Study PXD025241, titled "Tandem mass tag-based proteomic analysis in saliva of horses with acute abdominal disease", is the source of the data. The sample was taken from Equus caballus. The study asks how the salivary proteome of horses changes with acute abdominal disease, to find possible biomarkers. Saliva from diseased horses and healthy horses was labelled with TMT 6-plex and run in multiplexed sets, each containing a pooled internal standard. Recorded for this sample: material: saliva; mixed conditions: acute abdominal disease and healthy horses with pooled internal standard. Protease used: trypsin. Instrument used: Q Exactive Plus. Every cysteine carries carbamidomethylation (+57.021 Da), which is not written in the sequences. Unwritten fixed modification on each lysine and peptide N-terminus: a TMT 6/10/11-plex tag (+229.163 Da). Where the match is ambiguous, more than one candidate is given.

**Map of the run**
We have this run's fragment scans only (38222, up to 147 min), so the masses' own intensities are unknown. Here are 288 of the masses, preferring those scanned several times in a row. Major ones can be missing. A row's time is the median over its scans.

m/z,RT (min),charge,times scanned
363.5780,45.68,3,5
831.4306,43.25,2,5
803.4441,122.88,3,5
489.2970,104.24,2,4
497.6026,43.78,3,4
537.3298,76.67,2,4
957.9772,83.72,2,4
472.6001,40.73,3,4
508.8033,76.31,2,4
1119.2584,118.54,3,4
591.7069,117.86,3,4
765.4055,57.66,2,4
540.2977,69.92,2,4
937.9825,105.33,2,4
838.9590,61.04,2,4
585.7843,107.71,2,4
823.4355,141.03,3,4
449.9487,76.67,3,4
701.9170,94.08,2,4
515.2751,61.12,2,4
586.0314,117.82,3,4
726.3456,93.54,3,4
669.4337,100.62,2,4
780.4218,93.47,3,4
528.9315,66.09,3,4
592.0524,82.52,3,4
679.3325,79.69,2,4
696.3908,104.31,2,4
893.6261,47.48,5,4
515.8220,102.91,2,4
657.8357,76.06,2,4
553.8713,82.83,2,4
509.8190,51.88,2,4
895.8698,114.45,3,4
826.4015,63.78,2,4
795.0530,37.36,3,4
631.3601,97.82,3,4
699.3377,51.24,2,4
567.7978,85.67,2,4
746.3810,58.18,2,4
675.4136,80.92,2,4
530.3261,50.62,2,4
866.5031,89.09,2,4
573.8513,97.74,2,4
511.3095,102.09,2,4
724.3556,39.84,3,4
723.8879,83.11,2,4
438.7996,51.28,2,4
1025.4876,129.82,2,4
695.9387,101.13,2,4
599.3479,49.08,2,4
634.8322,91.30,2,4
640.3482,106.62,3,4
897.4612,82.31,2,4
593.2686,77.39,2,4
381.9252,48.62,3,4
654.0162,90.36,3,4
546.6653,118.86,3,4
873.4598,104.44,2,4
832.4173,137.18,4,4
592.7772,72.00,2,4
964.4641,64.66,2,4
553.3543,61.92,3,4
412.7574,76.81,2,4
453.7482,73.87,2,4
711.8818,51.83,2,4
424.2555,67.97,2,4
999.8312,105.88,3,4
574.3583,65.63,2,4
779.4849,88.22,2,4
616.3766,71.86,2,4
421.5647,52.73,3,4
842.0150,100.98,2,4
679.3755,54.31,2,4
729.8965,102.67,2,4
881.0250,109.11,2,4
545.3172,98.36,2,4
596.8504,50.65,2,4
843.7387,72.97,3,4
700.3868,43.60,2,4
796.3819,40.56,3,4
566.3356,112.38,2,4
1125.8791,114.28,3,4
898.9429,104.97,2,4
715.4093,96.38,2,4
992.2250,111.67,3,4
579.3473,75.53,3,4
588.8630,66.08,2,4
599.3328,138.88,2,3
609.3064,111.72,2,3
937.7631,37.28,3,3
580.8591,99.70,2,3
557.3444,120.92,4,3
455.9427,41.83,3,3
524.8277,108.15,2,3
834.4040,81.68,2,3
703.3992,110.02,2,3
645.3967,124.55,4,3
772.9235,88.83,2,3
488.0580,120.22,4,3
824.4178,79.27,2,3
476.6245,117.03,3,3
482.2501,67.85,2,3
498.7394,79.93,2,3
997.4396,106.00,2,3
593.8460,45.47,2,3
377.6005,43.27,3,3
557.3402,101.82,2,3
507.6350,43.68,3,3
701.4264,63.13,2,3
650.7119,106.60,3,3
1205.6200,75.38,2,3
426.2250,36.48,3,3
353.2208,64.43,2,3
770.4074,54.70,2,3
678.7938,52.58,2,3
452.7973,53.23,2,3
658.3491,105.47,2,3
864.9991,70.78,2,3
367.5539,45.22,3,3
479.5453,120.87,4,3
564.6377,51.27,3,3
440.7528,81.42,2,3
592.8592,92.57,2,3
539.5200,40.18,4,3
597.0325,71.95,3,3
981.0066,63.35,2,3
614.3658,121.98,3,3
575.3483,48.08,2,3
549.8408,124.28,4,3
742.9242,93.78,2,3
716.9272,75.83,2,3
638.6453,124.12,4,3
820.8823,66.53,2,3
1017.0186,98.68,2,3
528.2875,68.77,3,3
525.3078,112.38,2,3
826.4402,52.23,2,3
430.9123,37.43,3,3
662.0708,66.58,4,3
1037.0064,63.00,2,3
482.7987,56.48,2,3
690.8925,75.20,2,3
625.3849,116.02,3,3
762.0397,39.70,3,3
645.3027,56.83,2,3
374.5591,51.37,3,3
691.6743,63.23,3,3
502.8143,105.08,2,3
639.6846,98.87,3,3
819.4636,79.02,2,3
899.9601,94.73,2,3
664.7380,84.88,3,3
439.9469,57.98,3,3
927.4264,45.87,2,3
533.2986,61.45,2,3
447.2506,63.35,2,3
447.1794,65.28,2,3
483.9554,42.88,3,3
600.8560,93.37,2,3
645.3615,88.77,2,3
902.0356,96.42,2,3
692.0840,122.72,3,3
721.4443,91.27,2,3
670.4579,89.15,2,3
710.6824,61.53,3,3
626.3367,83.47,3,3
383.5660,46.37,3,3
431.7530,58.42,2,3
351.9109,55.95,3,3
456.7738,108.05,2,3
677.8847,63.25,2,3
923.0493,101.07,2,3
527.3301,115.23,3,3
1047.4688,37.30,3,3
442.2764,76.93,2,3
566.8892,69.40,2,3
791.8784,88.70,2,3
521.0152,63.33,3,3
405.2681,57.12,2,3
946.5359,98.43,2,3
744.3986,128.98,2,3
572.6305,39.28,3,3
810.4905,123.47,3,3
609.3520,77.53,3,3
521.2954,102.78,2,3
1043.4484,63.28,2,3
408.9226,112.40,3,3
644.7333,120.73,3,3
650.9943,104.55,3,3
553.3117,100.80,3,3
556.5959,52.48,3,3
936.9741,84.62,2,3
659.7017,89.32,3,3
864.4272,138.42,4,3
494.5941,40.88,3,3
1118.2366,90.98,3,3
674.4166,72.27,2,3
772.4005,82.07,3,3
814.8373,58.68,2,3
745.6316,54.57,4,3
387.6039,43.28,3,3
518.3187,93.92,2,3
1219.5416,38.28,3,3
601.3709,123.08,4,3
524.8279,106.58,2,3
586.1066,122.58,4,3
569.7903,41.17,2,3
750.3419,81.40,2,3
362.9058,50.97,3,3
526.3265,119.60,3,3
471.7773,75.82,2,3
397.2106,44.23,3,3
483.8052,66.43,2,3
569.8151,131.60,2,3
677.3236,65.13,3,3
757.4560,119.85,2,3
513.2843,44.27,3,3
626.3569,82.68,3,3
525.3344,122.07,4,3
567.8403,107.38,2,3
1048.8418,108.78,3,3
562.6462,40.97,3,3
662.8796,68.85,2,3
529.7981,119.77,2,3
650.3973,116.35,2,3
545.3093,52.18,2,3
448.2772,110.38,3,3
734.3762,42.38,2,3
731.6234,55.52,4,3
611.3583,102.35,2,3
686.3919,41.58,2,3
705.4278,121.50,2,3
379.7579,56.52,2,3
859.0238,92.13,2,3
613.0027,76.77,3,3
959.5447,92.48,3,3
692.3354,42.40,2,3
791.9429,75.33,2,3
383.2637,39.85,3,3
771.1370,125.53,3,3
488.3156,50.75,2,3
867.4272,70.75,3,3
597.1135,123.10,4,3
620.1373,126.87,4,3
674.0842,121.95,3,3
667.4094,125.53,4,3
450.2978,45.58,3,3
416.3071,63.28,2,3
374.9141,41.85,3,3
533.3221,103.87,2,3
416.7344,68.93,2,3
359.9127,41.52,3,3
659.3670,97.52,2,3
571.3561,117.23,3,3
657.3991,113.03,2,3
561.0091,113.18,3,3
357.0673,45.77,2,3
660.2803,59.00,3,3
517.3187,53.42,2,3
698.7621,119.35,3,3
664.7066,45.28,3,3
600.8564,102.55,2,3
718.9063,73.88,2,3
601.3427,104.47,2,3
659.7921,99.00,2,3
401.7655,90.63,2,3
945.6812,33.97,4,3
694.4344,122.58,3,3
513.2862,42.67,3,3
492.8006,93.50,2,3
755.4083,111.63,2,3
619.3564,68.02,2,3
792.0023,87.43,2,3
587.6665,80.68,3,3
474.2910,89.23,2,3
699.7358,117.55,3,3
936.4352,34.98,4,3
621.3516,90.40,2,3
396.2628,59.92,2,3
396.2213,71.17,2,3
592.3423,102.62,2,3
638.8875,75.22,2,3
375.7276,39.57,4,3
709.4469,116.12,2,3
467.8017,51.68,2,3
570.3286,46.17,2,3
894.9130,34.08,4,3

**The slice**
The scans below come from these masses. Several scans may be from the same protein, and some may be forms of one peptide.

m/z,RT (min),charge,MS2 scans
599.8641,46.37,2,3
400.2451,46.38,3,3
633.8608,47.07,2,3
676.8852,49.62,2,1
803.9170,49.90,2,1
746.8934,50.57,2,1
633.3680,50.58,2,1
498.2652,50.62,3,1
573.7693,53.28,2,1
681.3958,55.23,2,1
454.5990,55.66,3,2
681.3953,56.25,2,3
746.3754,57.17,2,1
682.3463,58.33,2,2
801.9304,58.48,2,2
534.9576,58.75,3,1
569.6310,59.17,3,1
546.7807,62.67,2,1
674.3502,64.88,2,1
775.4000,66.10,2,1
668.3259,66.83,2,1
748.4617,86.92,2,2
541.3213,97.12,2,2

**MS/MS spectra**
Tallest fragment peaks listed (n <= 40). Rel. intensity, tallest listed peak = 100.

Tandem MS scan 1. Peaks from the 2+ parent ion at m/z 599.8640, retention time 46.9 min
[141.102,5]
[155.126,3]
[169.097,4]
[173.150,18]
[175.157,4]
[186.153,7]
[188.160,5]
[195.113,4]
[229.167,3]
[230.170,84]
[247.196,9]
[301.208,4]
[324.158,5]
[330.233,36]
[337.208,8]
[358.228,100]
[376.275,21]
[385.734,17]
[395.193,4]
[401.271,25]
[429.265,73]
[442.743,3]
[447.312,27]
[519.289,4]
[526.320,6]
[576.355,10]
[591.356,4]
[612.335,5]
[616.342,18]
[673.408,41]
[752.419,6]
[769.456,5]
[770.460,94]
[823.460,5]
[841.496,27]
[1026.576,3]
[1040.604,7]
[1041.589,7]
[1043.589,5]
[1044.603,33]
Call: QAPPEAK (very strong, 99%)
Fragment assignments: 141.102 AP-CO internal, 169.097 AP internal, 195.113 PP internal, 230.170 intact tag, 324.158 PPE internal, 330.233 a1, 337.208 y4++, 358.228 b1, 376.275 y1, 385.734 y5++, 395.193 APPE internal, 401.271 a2, 429.265 b2, 447.312 y2, 526.320 b3, 576.355 y3, 673.408 y4, 752.419 b5, 770.460 y5, 841.496 y6

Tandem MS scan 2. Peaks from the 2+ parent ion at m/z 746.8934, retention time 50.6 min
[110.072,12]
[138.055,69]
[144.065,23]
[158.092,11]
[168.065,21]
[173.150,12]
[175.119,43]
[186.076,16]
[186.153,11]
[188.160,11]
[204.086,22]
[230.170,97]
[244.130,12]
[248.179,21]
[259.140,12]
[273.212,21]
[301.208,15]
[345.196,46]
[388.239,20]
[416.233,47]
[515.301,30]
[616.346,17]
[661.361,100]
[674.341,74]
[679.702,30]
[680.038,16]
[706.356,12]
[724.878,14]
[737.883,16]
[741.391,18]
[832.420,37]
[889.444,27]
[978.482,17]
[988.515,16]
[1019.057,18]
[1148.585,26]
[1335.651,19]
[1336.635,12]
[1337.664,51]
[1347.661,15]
Call: DAVTTDGVQTTR (very strong, 99%)
Fragment assignments: 158.092 y1-NH3, 175.119 y1, 230.170 intact tag, 259.140 y2-NH3, 345.196 b1, 388.239 a2, 416.233 b2, 515.301 b3, 616.346 b4, 661.361 y6, 737.883 parent-H2O++, 832.420 b6, 889.444 b7, 978.482 y9, 988.515 b8, 1148.585 y11

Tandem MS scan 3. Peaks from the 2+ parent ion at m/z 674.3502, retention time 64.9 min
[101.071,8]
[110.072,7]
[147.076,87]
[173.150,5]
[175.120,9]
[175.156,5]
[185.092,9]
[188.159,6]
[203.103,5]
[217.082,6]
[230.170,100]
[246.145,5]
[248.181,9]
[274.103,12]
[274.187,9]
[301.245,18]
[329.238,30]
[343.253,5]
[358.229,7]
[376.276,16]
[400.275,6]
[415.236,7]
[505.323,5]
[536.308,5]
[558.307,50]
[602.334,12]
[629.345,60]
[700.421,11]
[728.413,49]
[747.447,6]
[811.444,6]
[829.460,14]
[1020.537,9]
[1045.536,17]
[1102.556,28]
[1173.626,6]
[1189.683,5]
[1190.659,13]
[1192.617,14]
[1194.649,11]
Call: VNDAVTTDGVQ (very strong, 99%)
Fragment assignments: 101.071 immonium Q, 147.076 y1, 185.092 TT-H2O internal, 203.103 TT internal, 217.082 TD internal, 230.170 intact tag, 246.145 y2, 274.103 TDG internal, 301.245 a1, 329.238 b1, 558.307 b3, 629.345 b4, 700.421 a5, 728.413 b5, 811.444 b6-H2O, 829.460 b6, 1045.536 b8, 1102.556 b9

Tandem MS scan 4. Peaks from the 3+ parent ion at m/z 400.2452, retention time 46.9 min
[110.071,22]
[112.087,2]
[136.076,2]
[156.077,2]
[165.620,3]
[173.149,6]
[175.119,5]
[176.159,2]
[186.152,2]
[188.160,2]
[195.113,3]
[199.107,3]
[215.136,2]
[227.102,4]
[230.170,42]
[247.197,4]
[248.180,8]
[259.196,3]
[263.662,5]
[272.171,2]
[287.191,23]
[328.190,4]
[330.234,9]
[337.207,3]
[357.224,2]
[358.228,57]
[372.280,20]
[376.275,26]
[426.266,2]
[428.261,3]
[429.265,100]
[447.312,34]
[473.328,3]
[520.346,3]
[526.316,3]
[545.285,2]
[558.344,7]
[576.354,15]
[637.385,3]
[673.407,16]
Same neutral mass as scan 1, at another charge and at about the same time. Shared peaks include scan 1's b1, b2, b3, y1, y2, y3, y4 and y4++.
Call: QAPPEAK (very strong, 99%)
Fragment assignments: 195.113 PP internal, 199.107 PE-CO internal, 227.102 PE internal, 230.170 intact tag, 330.234 a1, 337.207 y4++, 358.228 b1, 376.275 y1, 429.265 b2, 447.312 y2, 526.316 b3, 558.344 y3-H2O, 576.354 y3, 673.407 y4

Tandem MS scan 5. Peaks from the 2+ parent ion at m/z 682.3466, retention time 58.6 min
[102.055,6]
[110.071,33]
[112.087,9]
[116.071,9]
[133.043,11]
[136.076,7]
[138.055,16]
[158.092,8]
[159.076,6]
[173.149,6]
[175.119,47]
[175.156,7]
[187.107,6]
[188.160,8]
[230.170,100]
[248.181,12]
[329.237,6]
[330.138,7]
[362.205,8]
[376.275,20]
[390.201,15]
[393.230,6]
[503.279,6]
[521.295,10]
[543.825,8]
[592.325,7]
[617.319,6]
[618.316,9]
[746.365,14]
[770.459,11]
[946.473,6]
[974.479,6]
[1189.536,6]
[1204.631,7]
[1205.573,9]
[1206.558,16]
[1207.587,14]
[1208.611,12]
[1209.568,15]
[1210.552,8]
Call: CINEISAGDR (very strong, 99%)
Fragment assignments: 102.055 immonium E, 112.087 immonium R-NH3, 133.043 immonium C(cam), 158.092 y1-NH3, 175.119 y1, 230.170 intact tag, 330.138 y3-NH3, 362.205 a1, 390.201 b1, 503.279 b2, 617.319 b3, 618.316 y6, 746.365 b4, 946.473 b6, 974.479 y9

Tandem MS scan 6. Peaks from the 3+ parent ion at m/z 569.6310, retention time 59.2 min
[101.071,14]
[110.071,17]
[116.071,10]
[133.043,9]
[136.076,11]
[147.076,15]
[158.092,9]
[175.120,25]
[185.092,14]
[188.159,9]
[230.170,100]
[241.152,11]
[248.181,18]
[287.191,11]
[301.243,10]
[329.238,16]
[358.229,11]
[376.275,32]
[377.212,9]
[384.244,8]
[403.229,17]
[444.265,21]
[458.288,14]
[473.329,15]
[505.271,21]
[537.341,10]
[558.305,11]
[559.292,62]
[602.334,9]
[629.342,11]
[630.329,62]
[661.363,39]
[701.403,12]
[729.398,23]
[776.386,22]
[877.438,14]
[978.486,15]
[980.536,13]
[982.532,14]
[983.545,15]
Compared with scan 2, this peptide measures about 214.10 Da heavier. The peaks in common include that scan's y1, y6 and y9. Shifted by that mass: that scan's b1 to 559.292 (b3 here), b2 to 630.329 (b4 here), b3 to 729.398 (b5 here).
Call: VN[+0.9840]DAVTTDGVQTTR (very strong, 99%)
Fragment assignments: 101.071 immonium Q, 158.092 y1-NH3, 175.120 y1, 230.170 intact tag, 301.243 a1, 329.238 b1, 377.212 y3, 444.265 b2, 505.271 y4, 559.292 b3, 602.334 a4, 630.329 b4, 661.363 y6, 701.403 a5, 729.398 b5, 776.386 y7, 877.438 y8, 978.486 y9

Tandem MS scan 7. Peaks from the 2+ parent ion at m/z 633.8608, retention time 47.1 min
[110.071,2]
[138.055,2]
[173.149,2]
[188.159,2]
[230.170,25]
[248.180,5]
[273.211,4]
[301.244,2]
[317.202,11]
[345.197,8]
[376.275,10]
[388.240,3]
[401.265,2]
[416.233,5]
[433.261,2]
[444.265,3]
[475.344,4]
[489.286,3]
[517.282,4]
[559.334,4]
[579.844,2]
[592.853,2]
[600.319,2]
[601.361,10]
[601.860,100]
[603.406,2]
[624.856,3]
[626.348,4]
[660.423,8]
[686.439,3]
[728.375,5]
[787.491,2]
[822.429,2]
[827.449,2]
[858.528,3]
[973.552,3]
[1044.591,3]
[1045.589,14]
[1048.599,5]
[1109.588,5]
Call: DATM[+15.9949]QVK (very strong, 99%)
Fragment assignments: 230.170 intact tag, 317.202 a1, 345.197 b1, 376.275 y1, 388.240 a2, 416.233 b2, 475.344 y2, 489.286 a3, 517.282 b3, 600.319 b4-CH4SO, 601.860 parent-CH4SO++, 603.406 y3, 624.856 parent-H2O++, 686.439 y4-CH4SO, 728.375 b5-CH4SO, 787.491 y5-CH4SO, 827.449 b6-CH4SO, 858.528 y6-CH4SO

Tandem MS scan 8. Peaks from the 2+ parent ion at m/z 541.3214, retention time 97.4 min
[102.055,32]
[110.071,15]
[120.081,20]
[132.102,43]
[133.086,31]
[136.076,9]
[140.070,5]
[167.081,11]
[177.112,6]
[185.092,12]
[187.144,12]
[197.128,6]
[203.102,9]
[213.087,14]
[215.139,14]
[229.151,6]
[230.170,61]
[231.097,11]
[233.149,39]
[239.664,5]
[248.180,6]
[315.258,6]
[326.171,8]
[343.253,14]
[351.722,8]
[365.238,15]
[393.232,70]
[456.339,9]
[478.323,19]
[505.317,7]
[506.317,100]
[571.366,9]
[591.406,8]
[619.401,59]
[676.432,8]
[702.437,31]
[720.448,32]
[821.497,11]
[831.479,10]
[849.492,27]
Call: YIITETL (very strong, 99%)
Fragment assignments: 102.055 immonium E, 132.102 y1, 136.076 immonium Y, 203.102 TE-CO internal, 213.087 TE-H2O internal, 215.139 y2-H2O, 230.170 intact tag, 231.097 TE internal, 233.149 y2, 365.238 a1, 393.232 b1, 478.323 a2, 506.317 b2, 591.406 a3, 619.401 b3, 702.437 b4-H2O, 720.448 b4, 821.497 a5, 831.479 b5-H2O, 849.492 b5

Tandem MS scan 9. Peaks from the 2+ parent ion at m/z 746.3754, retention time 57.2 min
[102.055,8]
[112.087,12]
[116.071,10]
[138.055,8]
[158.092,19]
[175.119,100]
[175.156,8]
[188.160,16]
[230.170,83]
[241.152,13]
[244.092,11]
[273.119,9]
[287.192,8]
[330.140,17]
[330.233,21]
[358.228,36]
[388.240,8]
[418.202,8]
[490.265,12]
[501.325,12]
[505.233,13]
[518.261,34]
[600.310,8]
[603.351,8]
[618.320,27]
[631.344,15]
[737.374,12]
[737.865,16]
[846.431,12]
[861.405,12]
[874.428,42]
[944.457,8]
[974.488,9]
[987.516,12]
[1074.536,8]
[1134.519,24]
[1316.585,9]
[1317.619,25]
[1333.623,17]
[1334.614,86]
Compared with scan 5, the neutral mass is about 128.06 Da heavier. Shared peaks include scan 5's y1, y6 and y9. Shifted by that mass: that scan's b1 to 518.261 (b2 here), b2 to 631.344 (b3 here), b4 to 874.428 (b5 here), b6 to 1074.536 (b7 here).
Call: QCINEISAGDR (very strong, 99%)
Fragment assignments: 102.055 immonium E, 112.087 immonium R-NH3, 158.092 y1-NH3, 175.119 y1, 230.170 intact tag, 244.092 NE internal, 273.119 y2-NH3, 330.140 y3-NH3, 330.233 a1, 358.228 b1, 418.202 y4, 490.265 a2, 505.233 y5, 518.261 b2, 600.310 y6-H2O, 603.351 a3, 618.320 y6, 631.344 b3, 737.374 parent-H2O++, 737.865 parent-NH3++, 846.431 a5, 861.405 y8, 874.428 b5, 974.488 y9, 987.516 b6, 1074.536 b7, 1134.519 y10, 1317.619 b10

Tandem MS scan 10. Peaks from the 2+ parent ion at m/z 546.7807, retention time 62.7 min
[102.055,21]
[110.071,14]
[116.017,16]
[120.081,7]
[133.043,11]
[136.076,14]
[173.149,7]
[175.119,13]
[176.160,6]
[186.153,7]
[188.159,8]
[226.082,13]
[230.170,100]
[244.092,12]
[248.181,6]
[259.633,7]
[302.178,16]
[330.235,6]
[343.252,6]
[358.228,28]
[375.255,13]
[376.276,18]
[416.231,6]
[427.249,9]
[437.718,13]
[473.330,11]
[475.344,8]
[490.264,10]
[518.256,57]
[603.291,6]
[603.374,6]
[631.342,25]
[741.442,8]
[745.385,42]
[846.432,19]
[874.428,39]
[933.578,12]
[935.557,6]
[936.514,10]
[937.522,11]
Relative to scan 9, the neutral mass is about 399.19 Da lighter. Shared peaks include scan 9's b1, b2, b3 and b5.
Call: QCINEIS (strong, 95%)
Fragment assignments: 102.055 immonium E, 133.043 immonium C(cam), 230.170 intact tag, 330.235 a1, 358.228 b1, 490.264 a2, 518.256 b2, 631.342 b3, 745.385 b4, 846.432 a5, 874.428 b5

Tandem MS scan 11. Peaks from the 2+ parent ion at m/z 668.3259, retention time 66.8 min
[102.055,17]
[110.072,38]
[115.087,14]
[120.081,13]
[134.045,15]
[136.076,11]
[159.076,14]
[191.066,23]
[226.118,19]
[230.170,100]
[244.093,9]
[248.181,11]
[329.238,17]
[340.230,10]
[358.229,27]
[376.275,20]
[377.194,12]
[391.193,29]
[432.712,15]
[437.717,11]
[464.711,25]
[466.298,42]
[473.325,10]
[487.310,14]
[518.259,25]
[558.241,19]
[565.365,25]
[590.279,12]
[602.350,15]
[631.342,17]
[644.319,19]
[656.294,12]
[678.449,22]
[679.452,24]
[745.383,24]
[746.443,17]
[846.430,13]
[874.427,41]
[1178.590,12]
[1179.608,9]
Against scan 9, this peptide measures about 156.10 Da lighter. The peaks in common include scan 9's b1, b2, b3 and b5.
Call: QCINEISAGD (very strong, 99%)
Fragment assignments: 102.055 immonium E, 134.045 y1, 191.066 y2, 230.170 intact tag, 244.093 y3-H2O, 358.229 b1, 518.259 b2, 631.342 b3, 745.383 b4, 846.430 a5, 874.427 b5

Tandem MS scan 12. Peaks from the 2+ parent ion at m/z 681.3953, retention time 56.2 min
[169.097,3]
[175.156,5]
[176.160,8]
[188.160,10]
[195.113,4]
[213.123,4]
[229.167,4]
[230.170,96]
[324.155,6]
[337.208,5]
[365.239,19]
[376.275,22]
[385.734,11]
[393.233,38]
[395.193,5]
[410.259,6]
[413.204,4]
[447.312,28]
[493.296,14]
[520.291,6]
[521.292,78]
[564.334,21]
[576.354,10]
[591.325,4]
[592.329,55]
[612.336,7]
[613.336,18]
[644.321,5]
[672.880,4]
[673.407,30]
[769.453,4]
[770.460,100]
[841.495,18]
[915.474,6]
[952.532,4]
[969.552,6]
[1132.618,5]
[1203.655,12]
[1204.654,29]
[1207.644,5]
Compared with scan 4, this peptide measures about 163.06 Da heavier. Recurring here: that scan's y1, y2, y3, y4 and y4++. Moved by the same mass: that scan's b1 to 521.292 (b2 here), b2 to 592.329 (b3 here).
Call: YQAPPEAK (very strong, 99%)
Fragment assignments: 169.097 AP internal, 195.113 PP internal, 230.170 intact tag, 324.155 PPE internal, 337.208 y4++, 365.239 a1, 376.275 y1, 385.734 y5++, 393.233 b1, 395.193 APPE internal, 447.312 y2, 493.296 a2, 521.292 b2, 564.334 a3, 576.354 y3, 592.329 b3, 672.880 parent-NH3++, 673.407 y4, 770.460 y5, 841.495 y6, 915.474 b6, 952.532 y7-NH3, 969.552 y7

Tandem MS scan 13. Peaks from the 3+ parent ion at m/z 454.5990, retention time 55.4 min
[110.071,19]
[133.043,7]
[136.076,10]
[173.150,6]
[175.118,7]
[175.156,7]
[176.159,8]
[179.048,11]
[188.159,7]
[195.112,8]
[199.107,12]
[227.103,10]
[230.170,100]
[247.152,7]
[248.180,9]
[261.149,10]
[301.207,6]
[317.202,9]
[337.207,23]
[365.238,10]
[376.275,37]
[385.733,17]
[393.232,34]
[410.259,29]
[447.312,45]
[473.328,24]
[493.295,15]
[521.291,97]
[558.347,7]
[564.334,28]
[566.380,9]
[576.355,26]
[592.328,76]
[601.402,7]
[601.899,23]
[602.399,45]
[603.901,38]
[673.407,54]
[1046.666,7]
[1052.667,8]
Same neutral mass as scan 12, at another charge. Shared peaks include scan 12's b2, b3, y1, y2, y3, y4, y4++ and y5++.
Call: YQAPPEAK (very strong, 99%)
Fragment assignments: 136.076 immonium Y, 195.112 PP internal, 199.107 PE-CO internal, 227.103 PE internal, 230.170 intact tag, 337.207 y4++, 365.238 a1, 376.275 y1, 385.733 y5++, 393.232 b1, 447.312 y2, 493.295 a2, 521.291 b2, 558.347 y3-H2O, 564.334 a3, 576.355 y3, 592.328 b3, 673.407 y4

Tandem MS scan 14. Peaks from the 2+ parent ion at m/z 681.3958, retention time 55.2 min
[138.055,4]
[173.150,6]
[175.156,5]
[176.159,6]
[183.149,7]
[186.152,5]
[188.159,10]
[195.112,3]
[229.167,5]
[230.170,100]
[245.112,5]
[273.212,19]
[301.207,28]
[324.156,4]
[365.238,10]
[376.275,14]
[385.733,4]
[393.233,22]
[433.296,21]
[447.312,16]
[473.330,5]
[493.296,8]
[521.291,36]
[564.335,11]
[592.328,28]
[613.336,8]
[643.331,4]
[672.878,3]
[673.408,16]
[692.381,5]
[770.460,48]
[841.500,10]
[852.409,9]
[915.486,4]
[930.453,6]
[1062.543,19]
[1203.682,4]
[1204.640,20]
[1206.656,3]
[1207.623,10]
Same precursor as scan 12. The peaks in common include scan 12's b2, b3, y1, y2, y4, y5, y5++ and y6.
Call: YQAPPEAK (very strong, 99%)
Fragment assignments: 195.112 PP internal, 230.170 intact tag, 324.156 PPE internal, 365.238 a1, 376.275 y1, 385.733 y5++, 393.233 b1, 447.312 y2, 493.296 a2, 521.291 b2, 564.335 a3, 592.328 b3, 672.878 parent-NH3++, 673.408 y4, 770.460 y5, 841.500 y6

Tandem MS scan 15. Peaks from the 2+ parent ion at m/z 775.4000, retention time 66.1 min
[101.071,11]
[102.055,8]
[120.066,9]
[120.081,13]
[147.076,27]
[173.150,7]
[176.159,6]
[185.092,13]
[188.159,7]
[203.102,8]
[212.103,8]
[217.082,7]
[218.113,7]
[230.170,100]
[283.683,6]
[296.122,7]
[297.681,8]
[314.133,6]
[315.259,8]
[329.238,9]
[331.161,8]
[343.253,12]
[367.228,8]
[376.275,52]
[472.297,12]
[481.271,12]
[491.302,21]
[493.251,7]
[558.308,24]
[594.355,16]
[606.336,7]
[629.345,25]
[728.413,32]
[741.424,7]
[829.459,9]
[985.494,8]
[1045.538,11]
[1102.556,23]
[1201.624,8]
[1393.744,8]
Compared with scan 3, the neutral mass is about 202.10 Da heavier. Recurring here: scan 3's b1, b3, b4, b5, b6, b8 and b9.
Call: VNDAVTTDGVQTT (very strong, 99%)
Fragment assignments: 101.071 immonium Q, 102.055 y1-H2O, 120.066 y1, 203.102 y2-H2O, 230.170 intact tag, 329.238 b1, 331.161 y3-H2O, 558.308 b3, 629.345 b4, 728.413 b5, 829.459 b6, 1045.538 b8, 1102.556 b9, 1201.624 b10

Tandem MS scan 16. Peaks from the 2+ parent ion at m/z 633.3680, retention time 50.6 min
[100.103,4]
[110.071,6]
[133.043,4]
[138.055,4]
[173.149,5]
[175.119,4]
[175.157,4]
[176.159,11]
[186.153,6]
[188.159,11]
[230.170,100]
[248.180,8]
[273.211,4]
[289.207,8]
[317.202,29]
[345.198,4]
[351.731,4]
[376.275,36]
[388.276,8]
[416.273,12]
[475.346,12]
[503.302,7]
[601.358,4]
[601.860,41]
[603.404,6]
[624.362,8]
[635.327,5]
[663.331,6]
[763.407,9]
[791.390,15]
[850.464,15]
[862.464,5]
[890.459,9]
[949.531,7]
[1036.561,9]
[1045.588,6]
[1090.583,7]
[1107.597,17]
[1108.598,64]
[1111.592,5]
Call: SVSCQVK (very strong, 99%)
Fragment assignments: 133.043 immonium C(cam), 230.170 intact tag, 289.207 a1, 317.202 b1, 376.275 y1, 388.276 a2, 416.273 b2, 475.346 y2, 503.302 b3, 603.404 y3, 624.362 parent-H2O++, 663.331 b4, 791.390 b5, 850.464 y5, 862.464 a6, 890.459 b6, 949.531 y6

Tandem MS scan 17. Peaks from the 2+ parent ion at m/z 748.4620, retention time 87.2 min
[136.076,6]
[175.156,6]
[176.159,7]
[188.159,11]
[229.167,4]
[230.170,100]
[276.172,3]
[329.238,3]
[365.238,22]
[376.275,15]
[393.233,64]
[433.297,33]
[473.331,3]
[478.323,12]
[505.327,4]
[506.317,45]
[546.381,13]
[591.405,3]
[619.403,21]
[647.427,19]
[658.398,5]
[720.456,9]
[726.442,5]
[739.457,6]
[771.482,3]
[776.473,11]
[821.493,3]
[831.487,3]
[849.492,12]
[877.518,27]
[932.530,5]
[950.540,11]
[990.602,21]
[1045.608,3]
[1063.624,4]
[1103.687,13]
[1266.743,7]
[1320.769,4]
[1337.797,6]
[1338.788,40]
Relative to scan 8, this peptide measures about 414.28 Da heavier. Shared peaks include that scan's b1, b2, b3, b4 and b5. Shifted by that mass: scan 8's y1 to 546.381 (y3 here), y2 to 647.427 (y4 here).
Call: YIITETLGK (very strong, 99%)
Fragment assignments: 136.076 immonium Y, 230.170 intact tag, 365.238 a1, 376.275 y1, 393.233 b1, 433.297 y2, 478.323 a2, 506.317 b2, 546.381 y3, 591.405 a3, 619.403 b3, 647.427 y4, 720.456 b4, 739.457 parent-H2O++, 776.473 y5, 821.493 a5, 831.487 b5-H2O, 849.492 b5, 877.518 y6, 932.530 b6-H2O, 950.540 b6, 990.602 y7, 1045.608 b7-H2O, 1063.624 b7, 1103.687 y8

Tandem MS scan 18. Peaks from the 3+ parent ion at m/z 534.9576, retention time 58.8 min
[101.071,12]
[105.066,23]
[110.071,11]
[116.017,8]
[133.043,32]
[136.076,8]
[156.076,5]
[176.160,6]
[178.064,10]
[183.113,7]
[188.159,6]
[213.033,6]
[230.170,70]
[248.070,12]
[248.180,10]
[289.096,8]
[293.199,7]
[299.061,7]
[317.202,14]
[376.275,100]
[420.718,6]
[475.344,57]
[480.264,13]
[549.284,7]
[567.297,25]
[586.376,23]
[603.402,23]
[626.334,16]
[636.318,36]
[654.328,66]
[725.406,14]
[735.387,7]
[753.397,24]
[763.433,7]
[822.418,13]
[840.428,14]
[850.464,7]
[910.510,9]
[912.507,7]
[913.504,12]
Compared with scan 16, the neutral mass is about 337.13 Da heavier. Recurring here: that scan's b1, y1, y2, y3 and y5. Moved by the same mass: scan 16's b2 to 753.397 (b5 here), b3 to 840.428 (b6 here).
Call: SYSSVSCQVK (very strong, 99%)
Fragment assignments: 101.071 immonium Q, 133.043 immonium C(cam), 136.076 immonium Y, 230.170 intact tag, 248.070 SC internal, 289.096 CQ internal, 317.202 b1, 376.275 y1, 475.344 y2, 480.264 b2, 549.284 b3-H2O, 567.297 b3, 586.376 y3-NH3, 603.402 y3, 626.334 a4, 636.318 b4-H2O, 654.328 b4, 725.406 a5, 735.387 b5-H2O, 753.397 b5, 763.433 y4, 822.418 b6-H2O, 840.428 b6, 850.464 y5

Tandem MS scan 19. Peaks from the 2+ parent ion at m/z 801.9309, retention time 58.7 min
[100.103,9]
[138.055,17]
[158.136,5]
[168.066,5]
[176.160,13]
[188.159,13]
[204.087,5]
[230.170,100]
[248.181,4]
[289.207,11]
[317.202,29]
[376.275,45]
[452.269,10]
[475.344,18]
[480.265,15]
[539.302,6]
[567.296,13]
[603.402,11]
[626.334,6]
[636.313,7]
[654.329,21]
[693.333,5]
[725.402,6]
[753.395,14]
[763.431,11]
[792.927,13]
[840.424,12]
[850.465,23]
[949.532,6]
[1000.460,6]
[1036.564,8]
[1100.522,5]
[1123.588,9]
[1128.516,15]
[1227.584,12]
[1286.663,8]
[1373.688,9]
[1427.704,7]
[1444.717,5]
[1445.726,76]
The same neutral mass as scan 18, at another charge and at about the same time. Shared peaks include scan 18's b4, b5, b6, y1, y2, y3, y4 and y5.
Call: SYSSVSCQVK (very strong, 99%)
Fragment assignments: 230.170 intact tag, 289.207 a1, 317.202 b1, 376.275 y1, 452.269 a2, 475.344 y2, 480.265 b2, 539.302 a3, 567.296 b3, 603.402 y3, 626.334 a4, 636.313 b4-H2O, 654.329 b4, 725.402 a5, 753.395 b5, 763.431 y4, 792.927 parent-H2O++, 840.424 b6, 850.465 y5, 949.532 y6, 1000.460 b7, 1036.564 y7, 1100.522 a8, 1123.588 y8, 1128.516 b8, 1227.584 b9, 1286.663 y9

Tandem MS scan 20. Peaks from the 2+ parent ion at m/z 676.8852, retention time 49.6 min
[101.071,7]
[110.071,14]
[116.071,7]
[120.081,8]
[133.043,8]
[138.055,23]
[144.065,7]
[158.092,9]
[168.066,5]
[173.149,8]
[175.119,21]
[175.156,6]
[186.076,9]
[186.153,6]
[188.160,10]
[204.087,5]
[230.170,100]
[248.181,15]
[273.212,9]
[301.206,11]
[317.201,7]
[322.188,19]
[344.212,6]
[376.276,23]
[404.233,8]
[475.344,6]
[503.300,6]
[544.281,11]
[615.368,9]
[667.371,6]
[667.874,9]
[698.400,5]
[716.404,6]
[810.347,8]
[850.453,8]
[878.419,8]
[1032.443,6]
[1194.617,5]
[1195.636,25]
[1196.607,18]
Against scan 16, this peptide measures about 87.03 Da heavier. The peaks in common include scan 16's b1, y1, y2 and y5. Moved by the same mass: that scan's b2 to 503.300 (b3 here), b5 to 878.419 (b6 here).
Call: SSVSCQVK (moderate, 70%)
Fragment assignments: 101.071 immonium Q, 133.043 immonium C(cam), 230.170 intact tag, 317.201 b1, 376.276 y1, 404.233 b2, 475.344 y2, 503.300 b3, 667.874 parent-H2O++, 850.453 y5, 878.419 b6

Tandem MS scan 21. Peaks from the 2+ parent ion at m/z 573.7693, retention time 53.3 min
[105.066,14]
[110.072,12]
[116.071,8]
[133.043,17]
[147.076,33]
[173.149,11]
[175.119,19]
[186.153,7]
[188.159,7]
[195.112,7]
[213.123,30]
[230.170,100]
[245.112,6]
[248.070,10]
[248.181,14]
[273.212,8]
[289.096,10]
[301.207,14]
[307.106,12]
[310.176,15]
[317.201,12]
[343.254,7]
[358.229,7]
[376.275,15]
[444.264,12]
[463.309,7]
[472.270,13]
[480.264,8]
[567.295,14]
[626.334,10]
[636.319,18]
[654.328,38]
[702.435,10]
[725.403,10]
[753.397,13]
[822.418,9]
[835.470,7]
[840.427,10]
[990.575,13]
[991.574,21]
Relative to scan 19, this peptide measures about 456.32 Da lighter. The peaks in common include that scan's b1, b2, b3, b4, b5 and b6. Moved by the same mass: scan 19's y3 to 147.076 (y1 here), y4 to 307.106 (y2 here).
Call: SYSSVSCQ (very strong, 99%)
Fragment assignments: 133.043 immonium C(cam), 147.076 y1, 230.170 intact tag, 289.096 y2-H2O, 307.106 y2, 317.201 b1, 480.264 b2, 567.295 b3, 626.334 a4, 636.319 b4-H2O, 654.328 b4, 725.403 a5, 753.397 b5, 822.418 b6-H2O, 840.427 b6

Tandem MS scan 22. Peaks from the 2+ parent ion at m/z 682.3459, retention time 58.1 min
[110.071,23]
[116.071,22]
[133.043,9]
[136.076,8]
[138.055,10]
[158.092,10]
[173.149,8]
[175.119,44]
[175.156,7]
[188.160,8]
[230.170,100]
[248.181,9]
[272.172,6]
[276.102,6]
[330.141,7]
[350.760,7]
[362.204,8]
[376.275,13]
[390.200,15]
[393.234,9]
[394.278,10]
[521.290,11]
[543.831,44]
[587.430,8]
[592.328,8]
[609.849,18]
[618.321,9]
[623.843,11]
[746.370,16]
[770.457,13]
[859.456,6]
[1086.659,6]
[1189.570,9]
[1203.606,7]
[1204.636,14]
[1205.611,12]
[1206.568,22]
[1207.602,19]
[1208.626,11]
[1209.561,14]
Same precursor as scan 5. Shared peaks include that scan's b1, b4, y1 and y6.
Call: CINEISAGDR (moderate, 75%)
Fragment assignments: 133.043 immonium C(cam), 158.092 y1-NH3, 175.119 y1, 230.170 intact tag, 330.141 y3-NH3, 362.204 a1, 390.200 b1, 618.321 y6, 746.370 b4, 859.456 b5, 1189.570 b9

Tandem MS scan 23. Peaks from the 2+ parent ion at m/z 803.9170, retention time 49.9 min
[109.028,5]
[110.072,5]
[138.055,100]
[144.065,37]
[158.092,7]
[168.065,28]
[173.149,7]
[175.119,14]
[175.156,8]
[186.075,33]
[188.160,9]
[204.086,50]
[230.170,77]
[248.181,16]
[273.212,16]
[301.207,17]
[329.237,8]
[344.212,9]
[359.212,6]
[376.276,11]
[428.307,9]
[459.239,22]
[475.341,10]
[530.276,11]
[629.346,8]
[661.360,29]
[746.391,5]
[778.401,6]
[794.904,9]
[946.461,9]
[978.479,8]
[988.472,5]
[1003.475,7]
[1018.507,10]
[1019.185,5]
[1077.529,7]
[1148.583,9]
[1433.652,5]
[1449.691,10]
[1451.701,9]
Compared with scan 2, this peptide measures about 114.05 Da heavier. The peaks in common include scan 2's y1, y6, y9 and y11. Moved by the same mass: scan 2's b1 to 459.239 (b2 here), b2 to 530.276 (b3 here), b3 to 629.346 (b4 here), b6 to 946.461 (b7 here), b7 to 1003.475 (b8 here).
Call: NDAVTTDGVQTTR (very strong, 99%)
Fragment assignments: 158.092 y1-NH3, 175.119 y1, 230.170 intact tag, 344.212 b1, 459.239 b2, 530.276 b3, 629.346 b4, 661.360 y6, 794.904 parent-H2O++, 946.461 b7, 978.479 y9, 1003.475 b8, 1148.583 y11

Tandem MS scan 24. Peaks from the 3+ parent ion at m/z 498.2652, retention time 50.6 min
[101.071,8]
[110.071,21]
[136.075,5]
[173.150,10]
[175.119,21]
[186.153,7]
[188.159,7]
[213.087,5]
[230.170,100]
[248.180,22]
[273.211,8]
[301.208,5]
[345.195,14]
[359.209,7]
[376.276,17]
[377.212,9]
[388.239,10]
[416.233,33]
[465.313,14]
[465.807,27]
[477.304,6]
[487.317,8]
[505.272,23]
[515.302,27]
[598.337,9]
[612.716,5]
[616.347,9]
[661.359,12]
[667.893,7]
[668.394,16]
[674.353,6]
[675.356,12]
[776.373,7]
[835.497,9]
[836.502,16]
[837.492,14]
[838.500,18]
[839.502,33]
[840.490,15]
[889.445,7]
Same neutral mass as scan 2, at another charge and at about the same time. Recurring here: scan 2's b1, b2, b3, b4, b7, y1 and y6.
Call: DAVTTDGVQTTR (very strong, 99%)
Fragment assignments: 101.071 immonium Q, 175.119 y1, 230.170 intact tag, 345.195 b1, 377.212 y3, 388.239 a2, 416.233 b2, 505.272 y4, 515.302 b3, 598.337 b4-H2O, 616.347 b4, 661.359 y6, 889.445 b7

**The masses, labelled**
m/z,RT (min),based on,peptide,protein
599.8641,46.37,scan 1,QAPPEAK,Secretoglobin family 1A member 1 (A0A3Q2HLK8)
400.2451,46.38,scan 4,QAPPEAK,Secretoglobin family 1A member 1 (A0A3Q2HLK8)
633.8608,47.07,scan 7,DATM[+15.9949]QVK,Secretoglobin family 1A member 1 (A0A3Q2HLK8)
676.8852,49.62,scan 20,SSVSCQVK (uncertain),"IGL, if the peptide is right"
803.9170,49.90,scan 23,NDAVTTDGVQTTR,IGL
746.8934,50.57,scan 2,DAVTTDGVQTTR,IGL
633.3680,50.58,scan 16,SVSCQVK,IGL
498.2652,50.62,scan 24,DAVTTDGVQTTR,IGL
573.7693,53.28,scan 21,SYSSVSCQ,IGL
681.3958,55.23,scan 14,YQAPPEAK,Secretoglobin family 1A member 1 (A0A3Q2HLK8)
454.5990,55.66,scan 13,YQAPPEAK,Secretoglobin family 1A member 1 (A0A3Q2HLK8)
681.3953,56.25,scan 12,YQAPPEAK,Secretoglobin family 1A member 1 (A0A3Q2HLK8)
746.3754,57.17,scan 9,QCINEISAGDR,Secretoglobin family 1A member 1 (A0A3Q2HLK8)
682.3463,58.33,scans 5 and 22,CINEISAGDR,Secretoglobin family 1A member 1 (A0A3Q2HLK8)
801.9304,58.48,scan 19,SYSSVSCQVK,IGL
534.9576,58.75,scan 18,SYSSVSCQVK,IGL
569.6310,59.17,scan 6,VN[+0.9840]DAVTTDGVQTTR,IGL
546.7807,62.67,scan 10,QCINEIS,Secretoglobin family 1A member 1 (A0A3Q2HLK8)
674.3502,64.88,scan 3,VNDAVTTDGVQ,IGL
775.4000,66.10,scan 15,VNDAVTTDGVQTT,IGL
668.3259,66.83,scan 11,QCINEISAGD,Secretoglobin family 1A member 1 (A0A3Q2HLK8)
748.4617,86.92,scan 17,YIITETLGK,Secretoglobin family 1A member 1 (A0A3Q2HLK8)
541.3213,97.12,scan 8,YIITETL,Secretoglobin family 1A member 1 (A0A3Q2HLK8)

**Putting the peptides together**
- Scans 1, 4, 5, 7, 8, 9, 10, 11, 12, 13, 14 and 17: 9 peptides of Secretoglobin family 1A member 1 (LOC102150542, A0A3Q2HLK8). These scans cover residues 49-83 of its 90 residues. Scan 22 may belong here too.
- Scans 2, 3, 6, 15, 16, 18, 19, 21, 23 and 24: 8 peptides of Immmunoglobulin lambda light chain variable region (IGL, A0A0A1E470). These scans cover residues 175-188 and 212-221 of its 226 residues. Scan 20 may belong here too.